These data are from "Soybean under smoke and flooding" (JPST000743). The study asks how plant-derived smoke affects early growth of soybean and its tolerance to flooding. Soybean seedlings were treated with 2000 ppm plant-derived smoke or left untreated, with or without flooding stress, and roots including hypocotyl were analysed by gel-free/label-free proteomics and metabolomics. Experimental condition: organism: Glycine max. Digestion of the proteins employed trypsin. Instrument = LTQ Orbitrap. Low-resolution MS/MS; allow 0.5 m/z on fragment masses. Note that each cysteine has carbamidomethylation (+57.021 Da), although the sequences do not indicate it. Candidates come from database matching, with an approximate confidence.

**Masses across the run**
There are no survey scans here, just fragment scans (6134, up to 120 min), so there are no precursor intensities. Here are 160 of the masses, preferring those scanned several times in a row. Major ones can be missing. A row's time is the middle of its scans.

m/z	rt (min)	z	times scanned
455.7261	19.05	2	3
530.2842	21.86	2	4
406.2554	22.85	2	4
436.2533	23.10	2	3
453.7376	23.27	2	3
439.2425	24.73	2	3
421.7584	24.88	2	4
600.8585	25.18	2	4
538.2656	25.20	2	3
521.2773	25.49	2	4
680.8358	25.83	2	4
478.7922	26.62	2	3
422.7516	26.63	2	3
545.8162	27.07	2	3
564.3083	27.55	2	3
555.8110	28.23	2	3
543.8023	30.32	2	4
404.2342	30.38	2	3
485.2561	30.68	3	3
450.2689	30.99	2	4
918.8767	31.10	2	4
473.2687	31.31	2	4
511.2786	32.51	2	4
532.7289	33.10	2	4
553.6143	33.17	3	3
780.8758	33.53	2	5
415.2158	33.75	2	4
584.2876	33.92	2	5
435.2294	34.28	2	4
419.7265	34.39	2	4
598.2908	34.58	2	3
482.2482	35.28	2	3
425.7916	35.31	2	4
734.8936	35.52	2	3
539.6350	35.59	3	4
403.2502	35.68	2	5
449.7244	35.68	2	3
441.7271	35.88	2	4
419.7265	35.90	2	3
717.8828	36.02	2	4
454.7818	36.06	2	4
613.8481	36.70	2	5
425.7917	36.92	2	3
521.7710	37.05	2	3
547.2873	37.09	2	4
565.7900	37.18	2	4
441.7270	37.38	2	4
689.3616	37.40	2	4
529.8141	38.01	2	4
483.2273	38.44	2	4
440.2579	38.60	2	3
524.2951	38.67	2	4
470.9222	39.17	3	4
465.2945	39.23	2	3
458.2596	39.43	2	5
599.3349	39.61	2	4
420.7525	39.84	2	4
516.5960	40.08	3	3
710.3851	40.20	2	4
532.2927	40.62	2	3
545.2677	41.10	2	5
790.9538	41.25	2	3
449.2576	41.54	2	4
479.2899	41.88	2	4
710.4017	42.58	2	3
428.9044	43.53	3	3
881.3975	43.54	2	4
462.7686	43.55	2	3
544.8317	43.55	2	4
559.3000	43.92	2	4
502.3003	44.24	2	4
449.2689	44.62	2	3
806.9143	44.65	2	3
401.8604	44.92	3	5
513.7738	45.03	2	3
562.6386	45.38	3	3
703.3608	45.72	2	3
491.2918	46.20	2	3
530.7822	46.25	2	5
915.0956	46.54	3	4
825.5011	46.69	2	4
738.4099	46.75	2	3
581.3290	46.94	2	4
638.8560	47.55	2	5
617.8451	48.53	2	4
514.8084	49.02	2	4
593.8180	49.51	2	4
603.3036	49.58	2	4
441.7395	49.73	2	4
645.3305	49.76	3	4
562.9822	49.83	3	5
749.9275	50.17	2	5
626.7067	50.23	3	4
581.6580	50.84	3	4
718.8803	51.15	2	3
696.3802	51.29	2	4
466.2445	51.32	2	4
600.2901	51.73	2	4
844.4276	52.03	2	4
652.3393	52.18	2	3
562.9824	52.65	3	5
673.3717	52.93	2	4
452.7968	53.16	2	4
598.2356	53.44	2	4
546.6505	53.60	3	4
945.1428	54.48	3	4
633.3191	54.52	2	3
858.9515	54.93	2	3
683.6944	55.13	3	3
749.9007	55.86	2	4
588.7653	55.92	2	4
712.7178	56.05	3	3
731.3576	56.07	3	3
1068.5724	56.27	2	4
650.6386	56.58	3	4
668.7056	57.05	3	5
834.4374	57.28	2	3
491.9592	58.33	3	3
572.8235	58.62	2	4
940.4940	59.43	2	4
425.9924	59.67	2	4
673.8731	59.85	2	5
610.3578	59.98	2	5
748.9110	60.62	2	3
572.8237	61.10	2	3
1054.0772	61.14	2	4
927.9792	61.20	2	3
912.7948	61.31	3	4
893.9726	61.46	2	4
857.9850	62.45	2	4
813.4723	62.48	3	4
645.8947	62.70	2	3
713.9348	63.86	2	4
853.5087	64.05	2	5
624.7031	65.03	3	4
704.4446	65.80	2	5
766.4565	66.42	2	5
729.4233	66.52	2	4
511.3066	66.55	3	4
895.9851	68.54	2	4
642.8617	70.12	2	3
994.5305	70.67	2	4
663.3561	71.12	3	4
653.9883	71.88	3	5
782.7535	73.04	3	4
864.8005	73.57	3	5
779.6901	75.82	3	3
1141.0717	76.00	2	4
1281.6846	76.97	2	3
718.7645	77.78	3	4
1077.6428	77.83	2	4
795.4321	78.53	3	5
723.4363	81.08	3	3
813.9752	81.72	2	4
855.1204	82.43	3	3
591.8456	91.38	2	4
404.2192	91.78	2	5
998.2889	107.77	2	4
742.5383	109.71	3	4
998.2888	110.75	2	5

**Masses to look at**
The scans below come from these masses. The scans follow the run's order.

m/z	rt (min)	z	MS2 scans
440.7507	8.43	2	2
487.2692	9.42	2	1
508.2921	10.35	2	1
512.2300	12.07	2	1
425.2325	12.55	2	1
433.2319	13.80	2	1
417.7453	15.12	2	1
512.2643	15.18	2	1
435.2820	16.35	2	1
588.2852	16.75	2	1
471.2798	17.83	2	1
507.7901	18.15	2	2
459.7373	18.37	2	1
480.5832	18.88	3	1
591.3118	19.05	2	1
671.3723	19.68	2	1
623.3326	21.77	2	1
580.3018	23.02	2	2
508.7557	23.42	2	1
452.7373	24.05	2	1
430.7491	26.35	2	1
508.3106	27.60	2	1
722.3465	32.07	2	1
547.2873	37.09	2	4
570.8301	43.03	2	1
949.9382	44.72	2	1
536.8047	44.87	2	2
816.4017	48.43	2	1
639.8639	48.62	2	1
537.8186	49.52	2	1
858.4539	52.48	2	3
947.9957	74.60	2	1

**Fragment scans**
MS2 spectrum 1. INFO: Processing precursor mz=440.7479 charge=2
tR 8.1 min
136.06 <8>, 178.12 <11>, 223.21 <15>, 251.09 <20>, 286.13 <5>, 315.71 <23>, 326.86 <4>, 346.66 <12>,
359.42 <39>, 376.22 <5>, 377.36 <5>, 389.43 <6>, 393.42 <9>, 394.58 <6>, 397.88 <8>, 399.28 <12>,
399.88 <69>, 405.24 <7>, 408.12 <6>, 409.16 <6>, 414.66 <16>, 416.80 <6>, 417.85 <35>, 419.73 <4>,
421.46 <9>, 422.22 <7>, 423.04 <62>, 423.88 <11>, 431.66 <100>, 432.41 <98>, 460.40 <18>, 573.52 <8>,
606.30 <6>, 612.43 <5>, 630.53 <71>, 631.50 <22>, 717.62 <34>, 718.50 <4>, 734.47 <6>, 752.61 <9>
Best match: YSGLANKK
Reliability: 99%
Fragment matches: 389.43 (y3), 460.40 (y4), 573.52 (y5), 630.53 (y6), 315.71 (y6^2), 717.62 (y7), 359.42 (y7^2), 251.09 (b2), 421.46 (b4), 606.30 (b6), 734.47 (b7), 612.43 (y6-18), 223.21 (a2), 393.42 (a4), 431.66 (prec-18^2), 631.50 (y6 iso1), 718.50 (y7 iso1)

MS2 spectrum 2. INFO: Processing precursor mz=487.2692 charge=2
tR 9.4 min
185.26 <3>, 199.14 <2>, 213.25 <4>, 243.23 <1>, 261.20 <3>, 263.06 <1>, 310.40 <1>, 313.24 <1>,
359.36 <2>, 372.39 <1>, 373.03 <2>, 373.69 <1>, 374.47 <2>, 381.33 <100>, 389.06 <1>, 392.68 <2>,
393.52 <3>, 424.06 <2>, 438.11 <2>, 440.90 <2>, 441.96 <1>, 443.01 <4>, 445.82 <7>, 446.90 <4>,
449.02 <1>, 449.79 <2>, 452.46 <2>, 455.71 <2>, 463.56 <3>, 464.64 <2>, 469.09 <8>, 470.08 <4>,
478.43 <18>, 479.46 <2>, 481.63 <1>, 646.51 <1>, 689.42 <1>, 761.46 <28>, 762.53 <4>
Best match: VIPAGSSSGAK
Reliability: 45%
Lower-ranked matches: VLGEQVSGGK, probability 5%
More than one sequence is compatible with the scan.
Fragment matches (best match): 761.46 (y9), 213.25 (b2), 381.33 (b4), 185.26 (a2), 478.43 (prec-18^2), 762.53 (y9 iso1)

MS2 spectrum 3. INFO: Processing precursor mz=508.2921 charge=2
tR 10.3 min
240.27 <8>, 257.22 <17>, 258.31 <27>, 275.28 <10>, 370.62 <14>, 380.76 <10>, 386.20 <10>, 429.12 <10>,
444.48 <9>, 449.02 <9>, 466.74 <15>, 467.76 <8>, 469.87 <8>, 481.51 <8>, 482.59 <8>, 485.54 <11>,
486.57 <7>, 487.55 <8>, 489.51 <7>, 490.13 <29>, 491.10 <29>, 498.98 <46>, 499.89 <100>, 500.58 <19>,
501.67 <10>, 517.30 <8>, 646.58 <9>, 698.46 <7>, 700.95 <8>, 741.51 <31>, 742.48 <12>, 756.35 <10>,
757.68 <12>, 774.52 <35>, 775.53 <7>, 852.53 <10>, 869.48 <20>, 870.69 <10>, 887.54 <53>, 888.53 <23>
Best match: KLQEIEQK
Reliability: 95%
Fragment matches: 275.28 (y2), 517.30 (y4), 774.52 (y6), 887.54 (y7), 444.48 (y7^2), 741.51 (b6), 869.48 (b7), 257.22 (y2-18), 258.31 (y2-17), 852.53 (b7-17), 498.98 (prec-18^2), 742.48 (b6 iso1), 775.53 (y6 iso1), 888.53 (y7 iso1)

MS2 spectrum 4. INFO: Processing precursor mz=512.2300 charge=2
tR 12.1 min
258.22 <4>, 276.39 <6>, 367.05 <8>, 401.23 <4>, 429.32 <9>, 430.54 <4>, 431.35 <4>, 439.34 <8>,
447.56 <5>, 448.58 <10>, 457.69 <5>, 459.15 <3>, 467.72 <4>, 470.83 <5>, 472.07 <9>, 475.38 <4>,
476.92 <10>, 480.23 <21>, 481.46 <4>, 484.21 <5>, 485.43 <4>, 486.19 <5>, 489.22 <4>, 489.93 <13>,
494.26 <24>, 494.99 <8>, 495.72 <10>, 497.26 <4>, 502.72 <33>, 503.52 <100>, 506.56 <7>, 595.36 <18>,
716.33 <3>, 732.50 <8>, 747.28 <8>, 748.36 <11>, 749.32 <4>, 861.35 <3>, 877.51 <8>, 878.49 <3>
Best match: not identified

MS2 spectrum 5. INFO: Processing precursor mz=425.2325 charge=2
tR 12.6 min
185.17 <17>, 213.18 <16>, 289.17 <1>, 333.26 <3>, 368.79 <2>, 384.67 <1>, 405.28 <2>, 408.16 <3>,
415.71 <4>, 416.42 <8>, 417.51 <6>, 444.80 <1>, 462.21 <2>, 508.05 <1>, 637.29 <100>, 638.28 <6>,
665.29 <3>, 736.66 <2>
Best match: LVGYQNR
Reliability: 98%
Fragment matches: 289.17 (y2), 637.29 (y5), 368.79 (y6^2), 213.18 (b2), 185.17 (a2), 405.28 (a4), 416.42 (prec-18^2), 638.28 (y5 iso1)

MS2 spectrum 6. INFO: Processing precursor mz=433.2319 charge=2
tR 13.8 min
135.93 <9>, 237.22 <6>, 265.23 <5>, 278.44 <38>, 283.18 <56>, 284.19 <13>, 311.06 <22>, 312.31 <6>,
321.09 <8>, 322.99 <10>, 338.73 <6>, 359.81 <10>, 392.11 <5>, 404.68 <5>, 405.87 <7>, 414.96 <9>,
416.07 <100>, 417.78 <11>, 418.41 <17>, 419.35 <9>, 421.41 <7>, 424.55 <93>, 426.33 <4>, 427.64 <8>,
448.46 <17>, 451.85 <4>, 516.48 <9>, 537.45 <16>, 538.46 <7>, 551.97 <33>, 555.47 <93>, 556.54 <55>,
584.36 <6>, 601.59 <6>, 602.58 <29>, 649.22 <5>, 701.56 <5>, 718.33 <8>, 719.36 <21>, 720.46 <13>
Best match: FYHSLAK
Reliability: 90%
Fragment matches: 418.41 (y4), 555.47 (y5), 278.44 (y5^2), 718.33 (y6), 359.81 (y6^2), 311.06 (b2), 719.36 (b6), 283.18 (a2), 424.55 (prec-18^2), 135.93 (Imm-Y), 720.46 (b6 iso1)

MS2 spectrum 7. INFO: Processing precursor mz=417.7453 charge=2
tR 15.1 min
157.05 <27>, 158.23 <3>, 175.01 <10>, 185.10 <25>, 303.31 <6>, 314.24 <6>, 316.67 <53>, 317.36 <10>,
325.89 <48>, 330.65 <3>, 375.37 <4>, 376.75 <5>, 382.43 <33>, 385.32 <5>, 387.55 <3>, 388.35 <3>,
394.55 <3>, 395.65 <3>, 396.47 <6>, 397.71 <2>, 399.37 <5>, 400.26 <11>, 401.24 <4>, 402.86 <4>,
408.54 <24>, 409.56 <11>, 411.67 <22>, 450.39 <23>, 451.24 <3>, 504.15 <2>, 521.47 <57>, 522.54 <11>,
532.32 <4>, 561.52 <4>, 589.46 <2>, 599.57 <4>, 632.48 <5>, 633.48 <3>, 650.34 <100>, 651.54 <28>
Best match: ALEAFKR
Reliability: 99%
Fragment matches: 303.31 (y2), 450.39 (y3), 521.47 (y4), 650.34 (y5), 325.89 (y5^2), 382.43 (y6^2), 185.10 (b2), 314.24 (b3), 385.32 (b4), 532.32 (b5), 157.05 (a2 or y1-18), 451.24 (y3 iso1), 522.54 (y4 iso1)

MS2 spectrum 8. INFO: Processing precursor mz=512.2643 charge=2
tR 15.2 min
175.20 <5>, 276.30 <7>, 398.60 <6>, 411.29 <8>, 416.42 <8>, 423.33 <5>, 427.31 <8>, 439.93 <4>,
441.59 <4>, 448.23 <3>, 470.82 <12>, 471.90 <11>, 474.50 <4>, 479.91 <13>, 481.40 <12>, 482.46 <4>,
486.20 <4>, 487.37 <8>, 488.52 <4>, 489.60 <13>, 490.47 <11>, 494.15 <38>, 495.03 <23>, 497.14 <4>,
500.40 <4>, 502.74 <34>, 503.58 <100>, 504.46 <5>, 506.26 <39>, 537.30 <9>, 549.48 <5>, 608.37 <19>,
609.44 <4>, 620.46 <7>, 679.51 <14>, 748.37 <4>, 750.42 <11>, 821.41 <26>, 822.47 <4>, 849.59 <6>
Best match: TTAAAANFTR
Reliability: 99%
Fragment matches: 276.30 (y2), 423.33 (y3), 537.30 (y4), 608.37 (y5), 679.51 (y6), 750.42 (y7), 821.41 (y8), 411.29 (y8^2), 416.42 (b5), 487.37 (b6), 748.37 (b8), 849.59 (b9), 503.58 (prec-18^2), 609.44 (y5 iso1), 822.47 (y8 iso1)

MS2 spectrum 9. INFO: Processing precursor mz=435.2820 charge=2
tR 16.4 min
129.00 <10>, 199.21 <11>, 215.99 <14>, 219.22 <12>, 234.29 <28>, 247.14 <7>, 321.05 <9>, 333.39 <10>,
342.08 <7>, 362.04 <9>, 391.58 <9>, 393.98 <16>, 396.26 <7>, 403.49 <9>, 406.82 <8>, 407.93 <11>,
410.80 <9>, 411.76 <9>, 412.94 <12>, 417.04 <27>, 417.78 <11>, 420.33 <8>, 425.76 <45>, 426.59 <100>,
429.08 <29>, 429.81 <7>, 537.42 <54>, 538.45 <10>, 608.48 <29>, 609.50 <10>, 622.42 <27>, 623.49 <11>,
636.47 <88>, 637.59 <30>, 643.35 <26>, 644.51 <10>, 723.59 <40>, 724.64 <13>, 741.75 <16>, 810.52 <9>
Best match: no reliable match

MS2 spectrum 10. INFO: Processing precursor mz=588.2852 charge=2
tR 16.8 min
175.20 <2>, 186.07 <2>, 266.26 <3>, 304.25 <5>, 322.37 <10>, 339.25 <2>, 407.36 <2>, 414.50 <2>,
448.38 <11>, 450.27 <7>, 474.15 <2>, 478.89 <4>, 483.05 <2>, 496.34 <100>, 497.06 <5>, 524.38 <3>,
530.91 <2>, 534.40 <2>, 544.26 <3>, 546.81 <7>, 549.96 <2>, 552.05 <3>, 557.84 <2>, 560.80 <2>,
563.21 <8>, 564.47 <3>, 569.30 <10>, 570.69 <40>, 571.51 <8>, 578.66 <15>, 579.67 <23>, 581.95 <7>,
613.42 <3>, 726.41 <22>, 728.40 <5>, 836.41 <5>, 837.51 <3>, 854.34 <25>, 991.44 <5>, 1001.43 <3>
Best match: ALHQYDCLR
Reliability: 99%
Fragment matches: 175.20 (y1), 448.38 (y3), 563.21 (y4), 726.41 (y5), 854.34 (y6), 991.44 (y7), 496.34 (y7^2), 322.37 (b3), 450.27 (b4), 613.42 (b5), 728.40 (b6), 1001.43 (b8), 836.41 (y6-18), 304.25 (b3-18)

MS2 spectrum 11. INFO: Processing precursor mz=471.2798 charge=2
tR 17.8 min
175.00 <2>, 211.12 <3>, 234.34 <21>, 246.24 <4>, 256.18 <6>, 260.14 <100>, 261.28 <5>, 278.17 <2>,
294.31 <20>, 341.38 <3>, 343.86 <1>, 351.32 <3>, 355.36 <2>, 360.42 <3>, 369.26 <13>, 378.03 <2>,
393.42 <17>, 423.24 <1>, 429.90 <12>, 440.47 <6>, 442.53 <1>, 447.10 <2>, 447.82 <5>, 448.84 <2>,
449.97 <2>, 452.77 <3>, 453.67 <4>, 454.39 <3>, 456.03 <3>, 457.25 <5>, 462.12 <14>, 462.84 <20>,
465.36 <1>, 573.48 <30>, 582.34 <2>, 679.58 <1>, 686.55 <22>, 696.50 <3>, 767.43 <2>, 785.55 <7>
Best match: GVVIVNNAR
Reliability: 99%
Fragment matches: 246.24 (y2), 360.42 (y3), 573.48 (y5), 686.55 (y6), 785.55 (y7), 393.42 (y7^2), 256.18 (b3), 369.26 (b4), 582.34 (b6), 696.50 (b7), 457.25 (y4-17), 351.32 (b4-18), 341.38 (a4), 440.47 (a5), 462.12 (prec-18^2)

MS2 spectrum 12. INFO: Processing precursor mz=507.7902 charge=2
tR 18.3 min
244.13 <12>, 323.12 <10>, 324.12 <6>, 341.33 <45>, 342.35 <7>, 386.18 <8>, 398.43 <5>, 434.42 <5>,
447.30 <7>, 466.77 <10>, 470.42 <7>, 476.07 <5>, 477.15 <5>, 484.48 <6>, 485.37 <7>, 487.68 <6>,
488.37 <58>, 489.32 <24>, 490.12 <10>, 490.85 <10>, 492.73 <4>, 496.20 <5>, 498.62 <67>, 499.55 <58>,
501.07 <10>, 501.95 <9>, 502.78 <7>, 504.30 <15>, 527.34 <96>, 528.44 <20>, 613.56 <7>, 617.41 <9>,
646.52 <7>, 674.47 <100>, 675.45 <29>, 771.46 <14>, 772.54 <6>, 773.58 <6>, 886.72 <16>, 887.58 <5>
Best match: RLQEFPPK
Reliability: 99%
Fragment matches: 244.13 (y2), 341.33 (y3), 488.37 (y4), 617.41 (y5), 398.43 (b3), 527.34 (b4), 674.47 (b5), 771.46 (b6), 470.42 (y4-18), 646.52 (a5), 498.62 (prec-18^2), 489.32 (y4 iso1), 528.44 (b4 iso1), 675.45 (b5 iso1), 772.54 (b6 iso1)

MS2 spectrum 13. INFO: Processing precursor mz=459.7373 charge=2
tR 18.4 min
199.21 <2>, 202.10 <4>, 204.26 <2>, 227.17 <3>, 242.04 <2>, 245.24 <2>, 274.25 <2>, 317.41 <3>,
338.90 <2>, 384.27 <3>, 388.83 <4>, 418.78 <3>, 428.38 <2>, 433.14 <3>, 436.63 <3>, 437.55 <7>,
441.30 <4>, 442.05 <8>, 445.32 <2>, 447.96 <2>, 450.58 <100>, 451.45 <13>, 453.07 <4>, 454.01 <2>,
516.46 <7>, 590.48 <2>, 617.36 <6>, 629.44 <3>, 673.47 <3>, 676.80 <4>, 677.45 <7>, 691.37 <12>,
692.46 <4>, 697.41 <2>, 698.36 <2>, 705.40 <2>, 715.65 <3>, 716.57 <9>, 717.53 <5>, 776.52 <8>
Best match: AAVSWEAGK
Reliability: 95%
Fragment matches: 204.26 (y2), 590.48 (y5), 677.45 (y6), 776.52 (y7), 697.41 (b7-18), 450.58 (prec-18^2)

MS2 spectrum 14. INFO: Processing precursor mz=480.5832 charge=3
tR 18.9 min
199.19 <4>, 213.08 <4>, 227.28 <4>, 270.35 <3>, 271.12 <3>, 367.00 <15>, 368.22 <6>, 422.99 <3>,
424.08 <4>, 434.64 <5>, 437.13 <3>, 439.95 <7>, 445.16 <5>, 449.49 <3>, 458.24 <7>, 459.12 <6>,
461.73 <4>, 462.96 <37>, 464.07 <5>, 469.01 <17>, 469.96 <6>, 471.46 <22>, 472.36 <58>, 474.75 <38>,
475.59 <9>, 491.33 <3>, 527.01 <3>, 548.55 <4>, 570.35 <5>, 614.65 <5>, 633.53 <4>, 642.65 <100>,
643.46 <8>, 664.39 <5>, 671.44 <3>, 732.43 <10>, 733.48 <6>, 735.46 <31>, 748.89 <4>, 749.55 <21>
Best match: GVGSSAISQLHNNR
Reliability: 99%
Fragment matches: 491.33 (y8^2), 527.01 (y9^2), 570.35 (y10^2), 642.65 (y12^2), 474.75 (prec-18^3)

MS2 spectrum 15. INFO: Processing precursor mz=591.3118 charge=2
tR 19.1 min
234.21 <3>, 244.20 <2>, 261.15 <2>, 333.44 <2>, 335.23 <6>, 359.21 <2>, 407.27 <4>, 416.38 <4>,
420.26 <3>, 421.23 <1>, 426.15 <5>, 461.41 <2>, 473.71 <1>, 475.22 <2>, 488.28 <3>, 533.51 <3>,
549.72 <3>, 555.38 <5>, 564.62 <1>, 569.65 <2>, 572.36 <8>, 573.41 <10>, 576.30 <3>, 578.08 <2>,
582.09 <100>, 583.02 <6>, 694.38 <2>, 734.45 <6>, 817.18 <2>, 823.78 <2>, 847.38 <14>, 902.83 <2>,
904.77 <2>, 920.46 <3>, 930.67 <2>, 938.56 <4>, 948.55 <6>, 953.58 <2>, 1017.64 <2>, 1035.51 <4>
Best match: SRDEVFITSK
Reliability: 99%
Fragment matches: 234.21 (y2), 335.23 (y3), 938.56 (y8), 244.20 (b2), 359.21 (b3), 488.28 (b4), 734.45 (b6), 847.38 (b7), 948.55 (b8), 1035.51 (b9), 930.67 (b8-18), 1017.64 (b9-18), 582.09 (prec-18^2)

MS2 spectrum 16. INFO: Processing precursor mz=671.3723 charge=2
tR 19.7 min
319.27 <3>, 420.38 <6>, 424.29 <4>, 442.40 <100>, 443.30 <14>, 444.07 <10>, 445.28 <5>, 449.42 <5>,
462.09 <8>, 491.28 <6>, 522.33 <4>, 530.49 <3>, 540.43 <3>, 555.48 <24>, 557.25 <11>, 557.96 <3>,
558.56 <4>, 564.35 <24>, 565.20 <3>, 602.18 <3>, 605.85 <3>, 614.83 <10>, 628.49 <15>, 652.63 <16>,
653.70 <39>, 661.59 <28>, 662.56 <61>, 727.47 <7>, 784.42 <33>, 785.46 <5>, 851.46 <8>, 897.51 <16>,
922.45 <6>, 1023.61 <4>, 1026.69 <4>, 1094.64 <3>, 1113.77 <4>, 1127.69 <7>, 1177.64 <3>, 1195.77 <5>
Best match: ITTEIGVHATATK
Reliability: 99%
Fragment matches: 319.27 (y3), 420.38 (y4), 491.28 (y5), 628.49 (y6), 727.47 (y7), 784.42 (y8), 897.51 (y9), 449.42 (y9^2), 1026.69 (y10), 1127.69 (y11), 564.35 (y11^2), 614.83 (y12^2), 445.28 (b4), 851.46 (b8), 922.45 (b9), 1023.61 (b10), 1094.64 (b11), 1195.77 (b12), 555.48 (y11-18^2), 605.85 (y12-18^2), 540.43 (b5-18), 1177.64 (b12-18), 530.49 (a5), 662.56 (prec-18^2), 785.46 (y8 iso1)

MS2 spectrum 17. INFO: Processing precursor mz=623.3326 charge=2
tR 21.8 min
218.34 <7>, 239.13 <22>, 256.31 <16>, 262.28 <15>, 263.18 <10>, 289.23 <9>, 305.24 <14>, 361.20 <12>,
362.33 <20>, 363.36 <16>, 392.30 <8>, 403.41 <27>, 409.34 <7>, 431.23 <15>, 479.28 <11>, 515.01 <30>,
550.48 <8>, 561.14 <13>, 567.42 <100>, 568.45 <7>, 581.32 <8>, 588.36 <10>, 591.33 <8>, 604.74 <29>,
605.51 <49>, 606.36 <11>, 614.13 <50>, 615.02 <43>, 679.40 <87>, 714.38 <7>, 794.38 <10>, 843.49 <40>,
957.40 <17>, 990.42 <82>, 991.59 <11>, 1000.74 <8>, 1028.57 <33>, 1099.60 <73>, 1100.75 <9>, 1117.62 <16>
Best match: VRPVDFENAAK
Reliability: 99%
Fragment matches: 218.34 (y2), 289.23 (y3), 403.41 (y4), 679.40 (y6), 794.38 (y7), 990.42 (y9), 256.31 (b2), 567.42 (b5), 714.38 (b6), 843.49 (b7), 957.40 (b8), 479.28 (b8^2), 1028.57 (b9), 515.01 (b9^2), 1099.60 (b10), 239.13 (b2-17), 550.48 (b10^2 or b5-17), 614.13 (prec-18^2), 568.45 (b5 iso1), 991.59 (y9 iso1), 1100.75 (b10 iso1)

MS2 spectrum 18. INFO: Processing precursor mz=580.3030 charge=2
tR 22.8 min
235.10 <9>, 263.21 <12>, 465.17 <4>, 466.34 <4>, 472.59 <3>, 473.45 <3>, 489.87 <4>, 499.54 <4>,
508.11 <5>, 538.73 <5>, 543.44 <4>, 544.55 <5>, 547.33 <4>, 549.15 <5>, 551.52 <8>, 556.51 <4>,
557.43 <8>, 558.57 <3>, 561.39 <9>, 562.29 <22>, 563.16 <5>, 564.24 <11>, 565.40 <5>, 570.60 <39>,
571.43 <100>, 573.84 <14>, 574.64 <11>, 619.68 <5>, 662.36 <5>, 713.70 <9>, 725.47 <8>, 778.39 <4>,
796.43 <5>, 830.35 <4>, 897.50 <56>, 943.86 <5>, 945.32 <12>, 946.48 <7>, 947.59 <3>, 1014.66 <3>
Best match: YVTASSAYLGK
Reliability: 90%
Fragment matches: 551.52 (y5), 725.47 (y7), 796.43 (y8), 897.50 (y9), 263.21 (b2), 778.39 (y8-18), 662.36 (b7-18), 235.10 (a2), 571.43 (prec-18^2)

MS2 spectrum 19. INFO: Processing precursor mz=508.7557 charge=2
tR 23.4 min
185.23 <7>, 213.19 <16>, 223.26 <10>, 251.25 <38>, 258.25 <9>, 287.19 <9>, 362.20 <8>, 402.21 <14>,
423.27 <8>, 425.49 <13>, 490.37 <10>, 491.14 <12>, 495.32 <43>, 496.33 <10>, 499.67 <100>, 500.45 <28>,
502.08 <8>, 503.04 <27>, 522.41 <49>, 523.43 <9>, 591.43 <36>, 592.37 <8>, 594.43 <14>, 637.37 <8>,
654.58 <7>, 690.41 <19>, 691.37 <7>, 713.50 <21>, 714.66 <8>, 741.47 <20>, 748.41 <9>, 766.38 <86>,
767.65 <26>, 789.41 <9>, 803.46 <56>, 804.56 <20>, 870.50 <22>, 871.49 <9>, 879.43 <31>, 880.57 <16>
Best match: HLEDVFEK
Reliability: 99%
Fragment matches: 423.27 (y3), 522.41 (y4), 637.37 (y5), 766.38 (y6), 879.43 (y7), 251.25 (b2), 495.32 (b4), 594.43 (b5), 741.47 (b6), 870.50 (b7), 258.25 (y2-18), 748.41 (y6-18), 362.20 (b3-18), 223.26 (a2), 713.50 (a6), 499.67 (prec-18^2), 496.33 (b4 iso1), 523.43 (y4 iso1), 871.49 (b7 iso1), 880.57 (y7 iso1)

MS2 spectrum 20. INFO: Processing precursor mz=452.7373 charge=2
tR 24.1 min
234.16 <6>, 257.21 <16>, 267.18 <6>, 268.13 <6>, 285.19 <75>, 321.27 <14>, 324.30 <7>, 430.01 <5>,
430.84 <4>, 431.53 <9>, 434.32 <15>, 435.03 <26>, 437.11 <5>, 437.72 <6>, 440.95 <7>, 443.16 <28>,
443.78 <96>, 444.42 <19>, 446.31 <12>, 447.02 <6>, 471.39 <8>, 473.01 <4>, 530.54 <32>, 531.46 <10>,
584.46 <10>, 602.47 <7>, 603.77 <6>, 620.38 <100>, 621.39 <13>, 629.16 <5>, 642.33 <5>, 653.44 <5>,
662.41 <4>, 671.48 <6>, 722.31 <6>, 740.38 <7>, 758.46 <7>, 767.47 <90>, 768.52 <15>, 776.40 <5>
Best match: HFWISSK
Reliability: 99%
Fragment matches: 234.16 (y2), 321.27 (y3), 434.32 (y4), 620.38 (y5), 767.47 (y6), 285.19 (b2), 471.39 (b3), 584.46 (b4), 671.48 (b5), 758.46 (b6), 602.47 (y5-18), 267.18 (b2-18), 653.44 (b5-18), 740.38 (b6-18), 257.21 (a2), 443.78 (prec-18^2), 621.39 (y5 iso1), 768.52 (y6 iso1)

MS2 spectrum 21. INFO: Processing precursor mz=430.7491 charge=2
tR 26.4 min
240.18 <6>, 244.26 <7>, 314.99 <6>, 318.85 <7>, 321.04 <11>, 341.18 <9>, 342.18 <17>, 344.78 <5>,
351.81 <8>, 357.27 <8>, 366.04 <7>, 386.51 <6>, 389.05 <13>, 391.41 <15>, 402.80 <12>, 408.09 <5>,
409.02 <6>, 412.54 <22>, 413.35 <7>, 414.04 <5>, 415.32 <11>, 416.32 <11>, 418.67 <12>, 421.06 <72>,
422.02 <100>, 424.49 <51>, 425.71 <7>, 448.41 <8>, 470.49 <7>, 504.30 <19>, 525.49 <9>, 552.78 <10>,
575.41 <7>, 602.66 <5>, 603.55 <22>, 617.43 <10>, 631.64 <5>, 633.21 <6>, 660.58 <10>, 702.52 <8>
Best match: GTVVLM[Oxidation]PK
Reliability: 99%
Fragment matches: 244.26 (y2), 391.41 (y3), 504.30 (y4), 603.55 (y5), 702.52 (y6), 351.81 (y6^2), 357.27 (b4), 470.49 (b5), 617.43 (b6), 240.18 (b3-18), 422.02 (prec-18^2)

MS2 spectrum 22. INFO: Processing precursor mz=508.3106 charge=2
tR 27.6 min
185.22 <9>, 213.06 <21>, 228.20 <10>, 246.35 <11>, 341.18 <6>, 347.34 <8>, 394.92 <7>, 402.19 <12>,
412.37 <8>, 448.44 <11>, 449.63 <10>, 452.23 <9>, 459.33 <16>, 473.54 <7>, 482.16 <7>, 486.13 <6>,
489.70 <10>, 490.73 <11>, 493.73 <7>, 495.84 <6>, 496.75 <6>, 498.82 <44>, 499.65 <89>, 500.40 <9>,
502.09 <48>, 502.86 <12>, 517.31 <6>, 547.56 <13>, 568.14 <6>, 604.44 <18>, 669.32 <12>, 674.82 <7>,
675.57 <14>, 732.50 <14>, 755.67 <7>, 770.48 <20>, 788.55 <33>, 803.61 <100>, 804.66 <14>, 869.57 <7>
Best match: VLAQSGLSLK
Reliability: 99%
Fragment matches: 347.34 (y3), 517.31 (y5), 604.44 (y6), 732.50 (y7), 803.61 (y8), 213.06 (b2), 412.37 (b4), 669.32 (b7), 869.57 (b9), 482.16 (b5-17), 185.22 (a2), 499.65 (prec-18^2), 804.66 (y8 iso1)

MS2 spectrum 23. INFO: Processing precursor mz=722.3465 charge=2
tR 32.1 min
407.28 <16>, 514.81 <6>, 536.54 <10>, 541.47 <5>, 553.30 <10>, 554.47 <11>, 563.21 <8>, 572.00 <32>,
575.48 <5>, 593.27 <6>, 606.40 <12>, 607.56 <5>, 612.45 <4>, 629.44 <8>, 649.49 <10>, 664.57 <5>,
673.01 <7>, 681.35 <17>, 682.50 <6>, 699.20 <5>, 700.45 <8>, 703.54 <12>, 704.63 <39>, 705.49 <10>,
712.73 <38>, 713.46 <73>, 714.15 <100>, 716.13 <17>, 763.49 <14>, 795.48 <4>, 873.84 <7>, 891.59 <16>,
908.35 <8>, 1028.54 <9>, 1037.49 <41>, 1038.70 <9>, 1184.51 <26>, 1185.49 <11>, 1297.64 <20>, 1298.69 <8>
Best match: [Acetyl]-GSDNHQNLEFLK
Reliability: 99%
Fragment matches: 407.28 (y3), 536.54 (y4), 649.49 (y5), 763.49 (y6), 891.59 (y7), 1028.54 (y8), 514.81 (y8^2), 572.00 (y9^2), 629.44 (y10^2), 673.01 (y11^2), 553.30 (b5), 681.35 (b6), 795.48 (b7), 908.35 (b8), 1037.49 (b9), 1184.51 (b10), 1297.64 (b11), 713.46 (prec-18^2), 682.50 (b6 iso1), 1185.49 (b10 iso1), 1298.69 (b11 iso1)

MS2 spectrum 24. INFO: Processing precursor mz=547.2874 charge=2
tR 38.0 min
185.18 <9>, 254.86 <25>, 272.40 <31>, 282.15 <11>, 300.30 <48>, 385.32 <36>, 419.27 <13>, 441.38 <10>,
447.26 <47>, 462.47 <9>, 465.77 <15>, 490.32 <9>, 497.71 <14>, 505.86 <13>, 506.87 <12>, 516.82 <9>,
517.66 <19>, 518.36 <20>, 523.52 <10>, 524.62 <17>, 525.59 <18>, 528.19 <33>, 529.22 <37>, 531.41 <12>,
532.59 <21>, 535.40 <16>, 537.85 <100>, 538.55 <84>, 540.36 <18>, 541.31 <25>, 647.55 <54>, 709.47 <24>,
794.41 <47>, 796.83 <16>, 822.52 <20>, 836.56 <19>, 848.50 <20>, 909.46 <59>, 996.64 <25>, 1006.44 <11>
Best match: PSDFVYLPR
Reliability: 90%
Fragment matches: 272.40 (y2), 385.32 (y3), 647.55 (y5), 794.41 (y6), 909.46 (y7), 996.64 (y8), 185.18 (b2), 300.30 (b3), 447.26 (b4), 709.47 (b6), 822.52 (b7), 531.41 (y4-17), 282.15 (b3-18), 419.27 (a4), 518.36 (a5), 537.85 (prec-18^2)

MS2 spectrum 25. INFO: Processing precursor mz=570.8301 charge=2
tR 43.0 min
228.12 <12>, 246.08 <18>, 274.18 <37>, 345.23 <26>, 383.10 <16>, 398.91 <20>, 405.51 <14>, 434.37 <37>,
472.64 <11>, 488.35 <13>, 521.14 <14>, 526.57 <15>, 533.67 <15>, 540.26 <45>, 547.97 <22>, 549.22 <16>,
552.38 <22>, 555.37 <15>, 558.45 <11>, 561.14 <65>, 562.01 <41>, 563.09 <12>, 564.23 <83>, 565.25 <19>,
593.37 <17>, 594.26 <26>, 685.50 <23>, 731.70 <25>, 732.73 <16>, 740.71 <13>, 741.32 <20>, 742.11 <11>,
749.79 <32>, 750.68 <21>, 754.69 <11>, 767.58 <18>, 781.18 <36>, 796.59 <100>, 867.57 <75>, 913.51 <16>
Best match: SWAPQVAILR
Reliability: 90%
Fragment matches: 796.59 (y7), 398.91 (y7^2), 867.57 (y8), 434.37 (y8^2), 274.18 (b2), 345.23 (b3), 552.38 (b5-18), 246.08 (a2)

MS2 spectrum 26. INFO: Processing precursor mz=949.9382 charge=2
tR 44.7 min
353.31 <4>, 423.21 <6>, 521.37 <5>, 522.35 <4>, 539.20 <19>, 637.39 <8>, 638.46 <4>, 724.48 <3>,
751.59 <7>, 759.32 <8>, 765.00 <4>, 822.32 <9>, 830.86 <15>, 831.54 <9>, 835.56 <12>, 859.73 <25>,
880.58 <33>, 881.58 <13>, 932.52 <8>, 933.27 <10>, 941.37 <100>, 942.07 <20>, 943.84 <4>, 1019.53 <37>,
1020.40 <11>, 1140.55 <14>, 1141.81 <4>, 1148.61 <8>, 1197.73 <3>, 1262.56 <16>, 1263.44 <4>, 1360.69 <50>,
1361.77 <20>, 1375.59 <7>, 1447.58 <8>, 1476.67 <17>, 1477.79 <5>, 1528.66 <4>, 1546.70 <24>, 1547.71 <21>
Best match: HWVTLNEPYGYSVNGY
Reliability: 99%
Fragment matches: 353.31 (y3), 539.20 (y5), 759.32 (y7), 1019.53 (y9), 1148.61 (y10), 1262.56 (y11), 1375.59 (y12), 1476.67 (y13), 423.21 (b3), 637.39 (b5), 751.59 (b6), 880.58 (b7), 1140.55 (b9), 1197.73 (b10), 1360.69 (b11), 1447.58 (b12), 724.48 (b12^2), 1546.70 (b13), 830.86 (b14^2), 859.73 (b15^2), 521.37 (y5-18), 1528.66 (b13-18), 941.37 (prec-18^2), 638.46 (b5 iso1), 881.58 (b7 iso1), 1020.40 (y9 iso1), 1263.44 (y11 iso1), 1361.77 (b11 iso1), 1477.79 (y13 iso1), 1547.71 (b13 iso1)

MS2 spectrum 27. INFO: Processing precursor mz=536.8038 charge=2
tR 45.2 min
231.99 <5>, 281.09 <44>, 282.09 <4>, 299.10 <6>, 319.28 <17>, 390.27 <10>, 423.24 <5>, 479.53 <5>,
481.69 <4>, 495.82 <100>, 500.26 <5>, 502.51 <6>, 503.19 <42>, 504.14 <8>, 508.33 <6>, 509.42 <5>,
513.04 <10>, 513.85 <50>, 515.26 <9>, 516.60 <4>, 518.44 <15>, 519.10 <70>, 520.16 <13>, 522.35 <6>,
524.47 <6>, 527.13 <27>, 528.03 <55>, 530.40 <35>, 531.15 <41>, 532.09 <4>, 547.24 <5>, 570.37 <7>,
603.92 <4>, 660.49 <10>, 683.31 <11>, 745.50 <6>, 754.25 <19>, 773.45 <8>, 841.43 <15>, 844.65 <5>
Best match: DIVELIASGR
Reliability: 99%
Fragment matches: 231.99 (y2), 319.28 (y3), 390.27 (y4), 503.19 (y5), 745.50 (y7), 844.65 (y8), 570.37 (b5), 683.31 (b6), 754.25 (b7), 841.43 (b8), 528.03 (prec-18^2), 504.14 (y5 iso1)

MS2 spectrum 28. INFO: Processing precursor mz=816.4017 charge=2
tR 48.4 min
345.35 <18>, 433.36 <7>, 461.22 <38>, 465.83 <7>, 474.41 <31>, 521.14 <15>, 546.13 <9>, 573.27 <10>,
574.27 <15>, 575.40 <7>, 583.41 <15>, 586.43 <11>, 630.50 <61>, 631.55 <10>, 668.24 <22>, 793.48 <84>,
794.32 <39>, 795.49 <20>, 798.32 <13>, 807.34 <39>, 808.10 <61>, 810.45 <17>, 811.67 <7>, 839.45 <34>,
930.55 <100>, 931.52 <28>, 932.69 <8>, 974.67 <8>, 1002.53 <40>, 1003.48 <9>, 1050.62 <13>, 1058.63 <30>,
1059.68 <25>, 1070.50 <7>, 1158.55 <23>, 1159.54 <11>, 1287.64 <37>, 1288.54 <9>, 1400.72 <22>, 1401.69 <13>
Best match: [Gln->pyro-Glu]-QWYLQHYGVEIGR
Reliability: 99%
Fragment matches: 345.35 (y3), 474.41 (y4), 573.27 (y5), 630.50 (y6), 793.48 (y7), 930.55 (y8), 465.83 (y8^2), 1058.63 (y9), 586.43 (y10^2), 668.24 (y11^2), 461.22 (b3), 574.27 (b4), 839.45 (b6), 1002.53 (b7), 1158.55 (b9), 1287.64 (b10), 1400.72 (b11), 433.36 (a3), 807.34 (prec-18^2), 575.40 (b4 iso1), 631.55 (y6 iso1), 794.32 (y7 iso1), 931.52 (y8 iso1), 1003.48 (b7 iso1), 1059.68 (y9 iso1), 1159.54 (b9 iso1), 1288.54 (b10 iso1), 1401.69 (b11 iso1)

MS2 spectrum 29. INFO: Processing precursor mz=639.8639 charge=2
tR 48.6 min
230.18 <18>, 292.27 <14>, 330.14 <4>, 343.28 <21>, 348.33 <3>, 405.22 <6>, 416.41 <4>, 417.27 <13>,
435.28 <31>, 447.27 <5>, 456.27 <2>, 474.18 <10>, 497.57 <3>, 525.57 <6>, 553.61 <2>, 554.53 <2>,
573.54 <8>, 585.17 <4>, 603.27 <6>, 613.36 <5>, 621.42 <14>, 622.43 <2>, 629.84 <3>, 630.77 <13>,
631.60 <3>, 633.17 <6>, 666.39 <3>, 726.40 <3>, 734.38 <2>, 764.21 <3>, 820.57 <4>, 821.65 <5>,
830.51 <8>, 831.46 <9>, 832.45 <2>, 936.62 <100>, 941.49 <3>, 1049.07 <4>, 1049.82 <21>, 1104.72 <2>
Best match: TQIPIIQFYR
Reliability: 99%
Fragment matches: 613.36 (y4), 726.40 (y5), 936.62 (y7), 1049.82 (y8), 230.18 (b2), 343.28 (b3), 666.39 (b6), 941.49 (b8), 1104.72 (b9), 630.77 (prec-18^2)

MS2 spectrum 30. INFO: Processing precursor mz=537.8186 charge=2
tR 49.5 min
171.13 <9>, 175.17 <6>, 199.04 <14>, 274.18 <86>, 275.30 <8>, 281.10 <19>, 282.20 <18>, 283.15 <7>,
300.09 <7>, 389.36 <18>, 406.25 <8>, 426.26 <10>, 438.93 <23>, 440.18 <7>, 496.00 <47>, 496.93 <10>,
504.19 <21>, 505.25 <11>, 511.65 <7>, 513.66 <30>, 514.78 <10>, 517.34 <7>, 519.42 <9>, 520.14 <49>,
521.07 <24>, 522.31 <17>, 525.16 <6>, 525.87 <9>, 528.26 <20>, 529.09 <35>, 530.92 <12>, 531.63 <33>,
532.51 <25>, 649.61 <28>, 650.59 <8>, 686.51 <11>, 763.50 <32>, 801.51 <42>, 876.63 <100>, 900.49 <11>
Best match: VVINLFDVR
Reliability: 35%
Lower-ranked matches: VVINIFDVR, probability 30%; VVLNIFDVR, probability 30%
The sequence fits with Ile and with Leu.
Fragment matches (best match): 175.17 (y1), 274.18 (y2), 389.36 (y3), 649.61 (y5), 763.50 (y6), 876.63 (y7), 438.93 (y7^2), 199.04 (b2), 426.26 (b4), 686.51 (b6), 801.51 (b7), 900.49 (b8), 519.42 (y4-17), 171.13 (a2), 529.09 (prec-18^2), 650.59 (y5 iso1)

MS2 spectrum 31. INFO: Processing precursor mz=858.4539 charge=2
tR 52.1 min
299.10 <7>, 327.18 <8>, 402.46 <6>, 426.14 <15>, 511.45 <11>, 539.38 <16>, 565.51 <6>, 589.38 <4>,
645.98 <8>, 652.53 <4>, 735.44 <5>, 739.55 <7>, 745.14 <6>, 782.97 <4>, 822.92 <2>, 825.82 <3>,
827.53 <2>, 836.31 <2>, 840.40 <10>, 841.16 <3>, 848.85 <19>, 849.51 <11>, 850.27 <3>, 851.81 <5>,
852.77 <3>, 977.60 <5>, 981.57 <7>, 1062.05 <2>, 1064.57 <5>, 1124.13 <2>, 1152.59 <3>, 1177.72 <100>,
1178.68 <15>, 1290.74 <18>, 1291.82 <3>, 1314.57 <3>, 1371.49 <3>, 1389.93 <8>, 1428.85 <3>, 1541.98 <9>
Best match: YYVLPVIESSYGGIR
Reliability: 99%
Fragment matches: 402.46 (y4), 565.51 (y5), 652.53 (y6), 739.55 (y7), 981.57 (y9), 1177.72 (y11), 589.38 (y11^2), 1290.74 (y12), 645.98 (y12^2), 1389.93 (y13), 327.18 (b2), 426.14 (b3), 539.38 (b4), 735.44 (b6), 977.60 (b8), 1064.57 (b9), 1314.57 (b11), 1428.85 (b13), 1541.98 (b14), 299.10 (a2), 511.45 (a4), 849.51 (prec-18^2), 1178.68 (y11 iso1), 1291.82 (y12 iso1)

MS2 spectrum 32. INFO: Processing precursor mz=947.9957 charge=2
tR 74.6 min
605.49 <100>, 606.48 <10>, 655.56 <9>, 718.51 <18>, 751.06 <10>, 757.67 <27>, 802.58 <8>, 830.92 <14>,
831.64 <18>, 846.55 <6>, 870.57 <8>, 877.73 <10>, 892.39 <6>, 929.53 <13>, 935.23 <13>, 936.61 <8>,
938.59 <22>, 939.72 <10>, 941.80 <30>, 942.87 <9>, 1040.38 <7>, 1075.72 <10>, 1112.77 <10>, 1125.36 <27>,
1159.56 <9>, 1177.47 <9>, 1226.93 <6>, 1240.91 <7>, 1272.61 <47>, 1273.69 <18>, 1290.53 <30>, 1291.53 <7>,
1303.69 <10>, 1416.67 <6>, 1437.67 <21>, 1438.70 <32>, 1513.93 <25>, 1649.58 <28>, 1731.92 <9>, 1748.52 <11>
Best match: FSFPIEVEDLLPFDVK
Reliability: 99%
Fragment matches: 605.49 (y5), 718.51 (y6), 831.64 (y7), 1075.72 (y9), 1303.69 (y11), 1416.67 (y12), 1513.93 (y13), 757.67 (y13^2), 830.92 (y14^2), 1177.47 (b10), 1290.53 (b11), 929.53 (y8-17), 802.58 (b7-18), 1159.56 (b10-18), 1272.61 (b11-18), 606.48 (y5 iso1), 1273.69 (b11-18 iso1), 1291.53 (b11 iso1)

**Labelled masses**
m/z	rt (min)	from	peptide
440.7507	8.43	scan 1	YSGLANKK
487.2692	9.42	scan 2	VIPAGSSSGAK (only a guess)
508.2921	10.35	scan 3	KLQEIEQK
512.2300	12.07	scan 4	unassigned
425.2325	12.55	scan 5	LVGYQNR
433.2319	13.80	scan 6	FYHSLAK
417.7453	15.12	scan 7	ALEAFKR
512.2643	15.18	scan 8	TTAAAANFTR
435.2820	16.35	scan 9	unassigned
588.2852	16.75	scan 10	ALHQYDCLR
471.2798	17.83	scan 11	GVVIVNNAR
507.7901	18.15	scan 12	RLQEFPPK
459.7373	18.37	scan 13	AAVSWEAGK
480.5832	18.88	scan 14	GVGSSAISQLHNNR
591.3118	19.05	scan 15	SRDEVFITSK
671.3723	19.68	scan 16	ITTEIGVHATATK
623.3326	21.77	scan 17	VRPVDFENAAK
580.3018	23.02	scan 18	YVTASSAYLGK
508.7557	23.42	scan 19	HLEDVFEK
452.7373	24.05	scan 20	HFWISSK
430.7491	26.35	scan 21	GTVVLM[Oxidation]PK
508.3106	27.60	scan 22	VLAQSGLSLK
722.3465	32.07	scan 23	[Acetyl]-GSDNHQNLEFLK
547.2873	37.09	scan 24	PSDFVYLPR
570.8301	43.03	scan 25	SWAPQVAILR
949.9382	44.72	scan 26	HWVTLNEPYGYSVNGY
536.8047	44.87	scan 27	DIVELIASGR
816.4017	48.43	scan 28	[Gln->pyro-Glu]-QWYLQHYGVEIGR
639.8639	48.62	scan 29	TQIPIIQFYR
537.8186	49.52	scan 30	VVINLFDVR (I or L uncertain)
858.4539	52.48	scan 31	YYVLPVIESSYGGIR
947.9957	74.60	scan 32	FSFPIEVEDLLPFDVK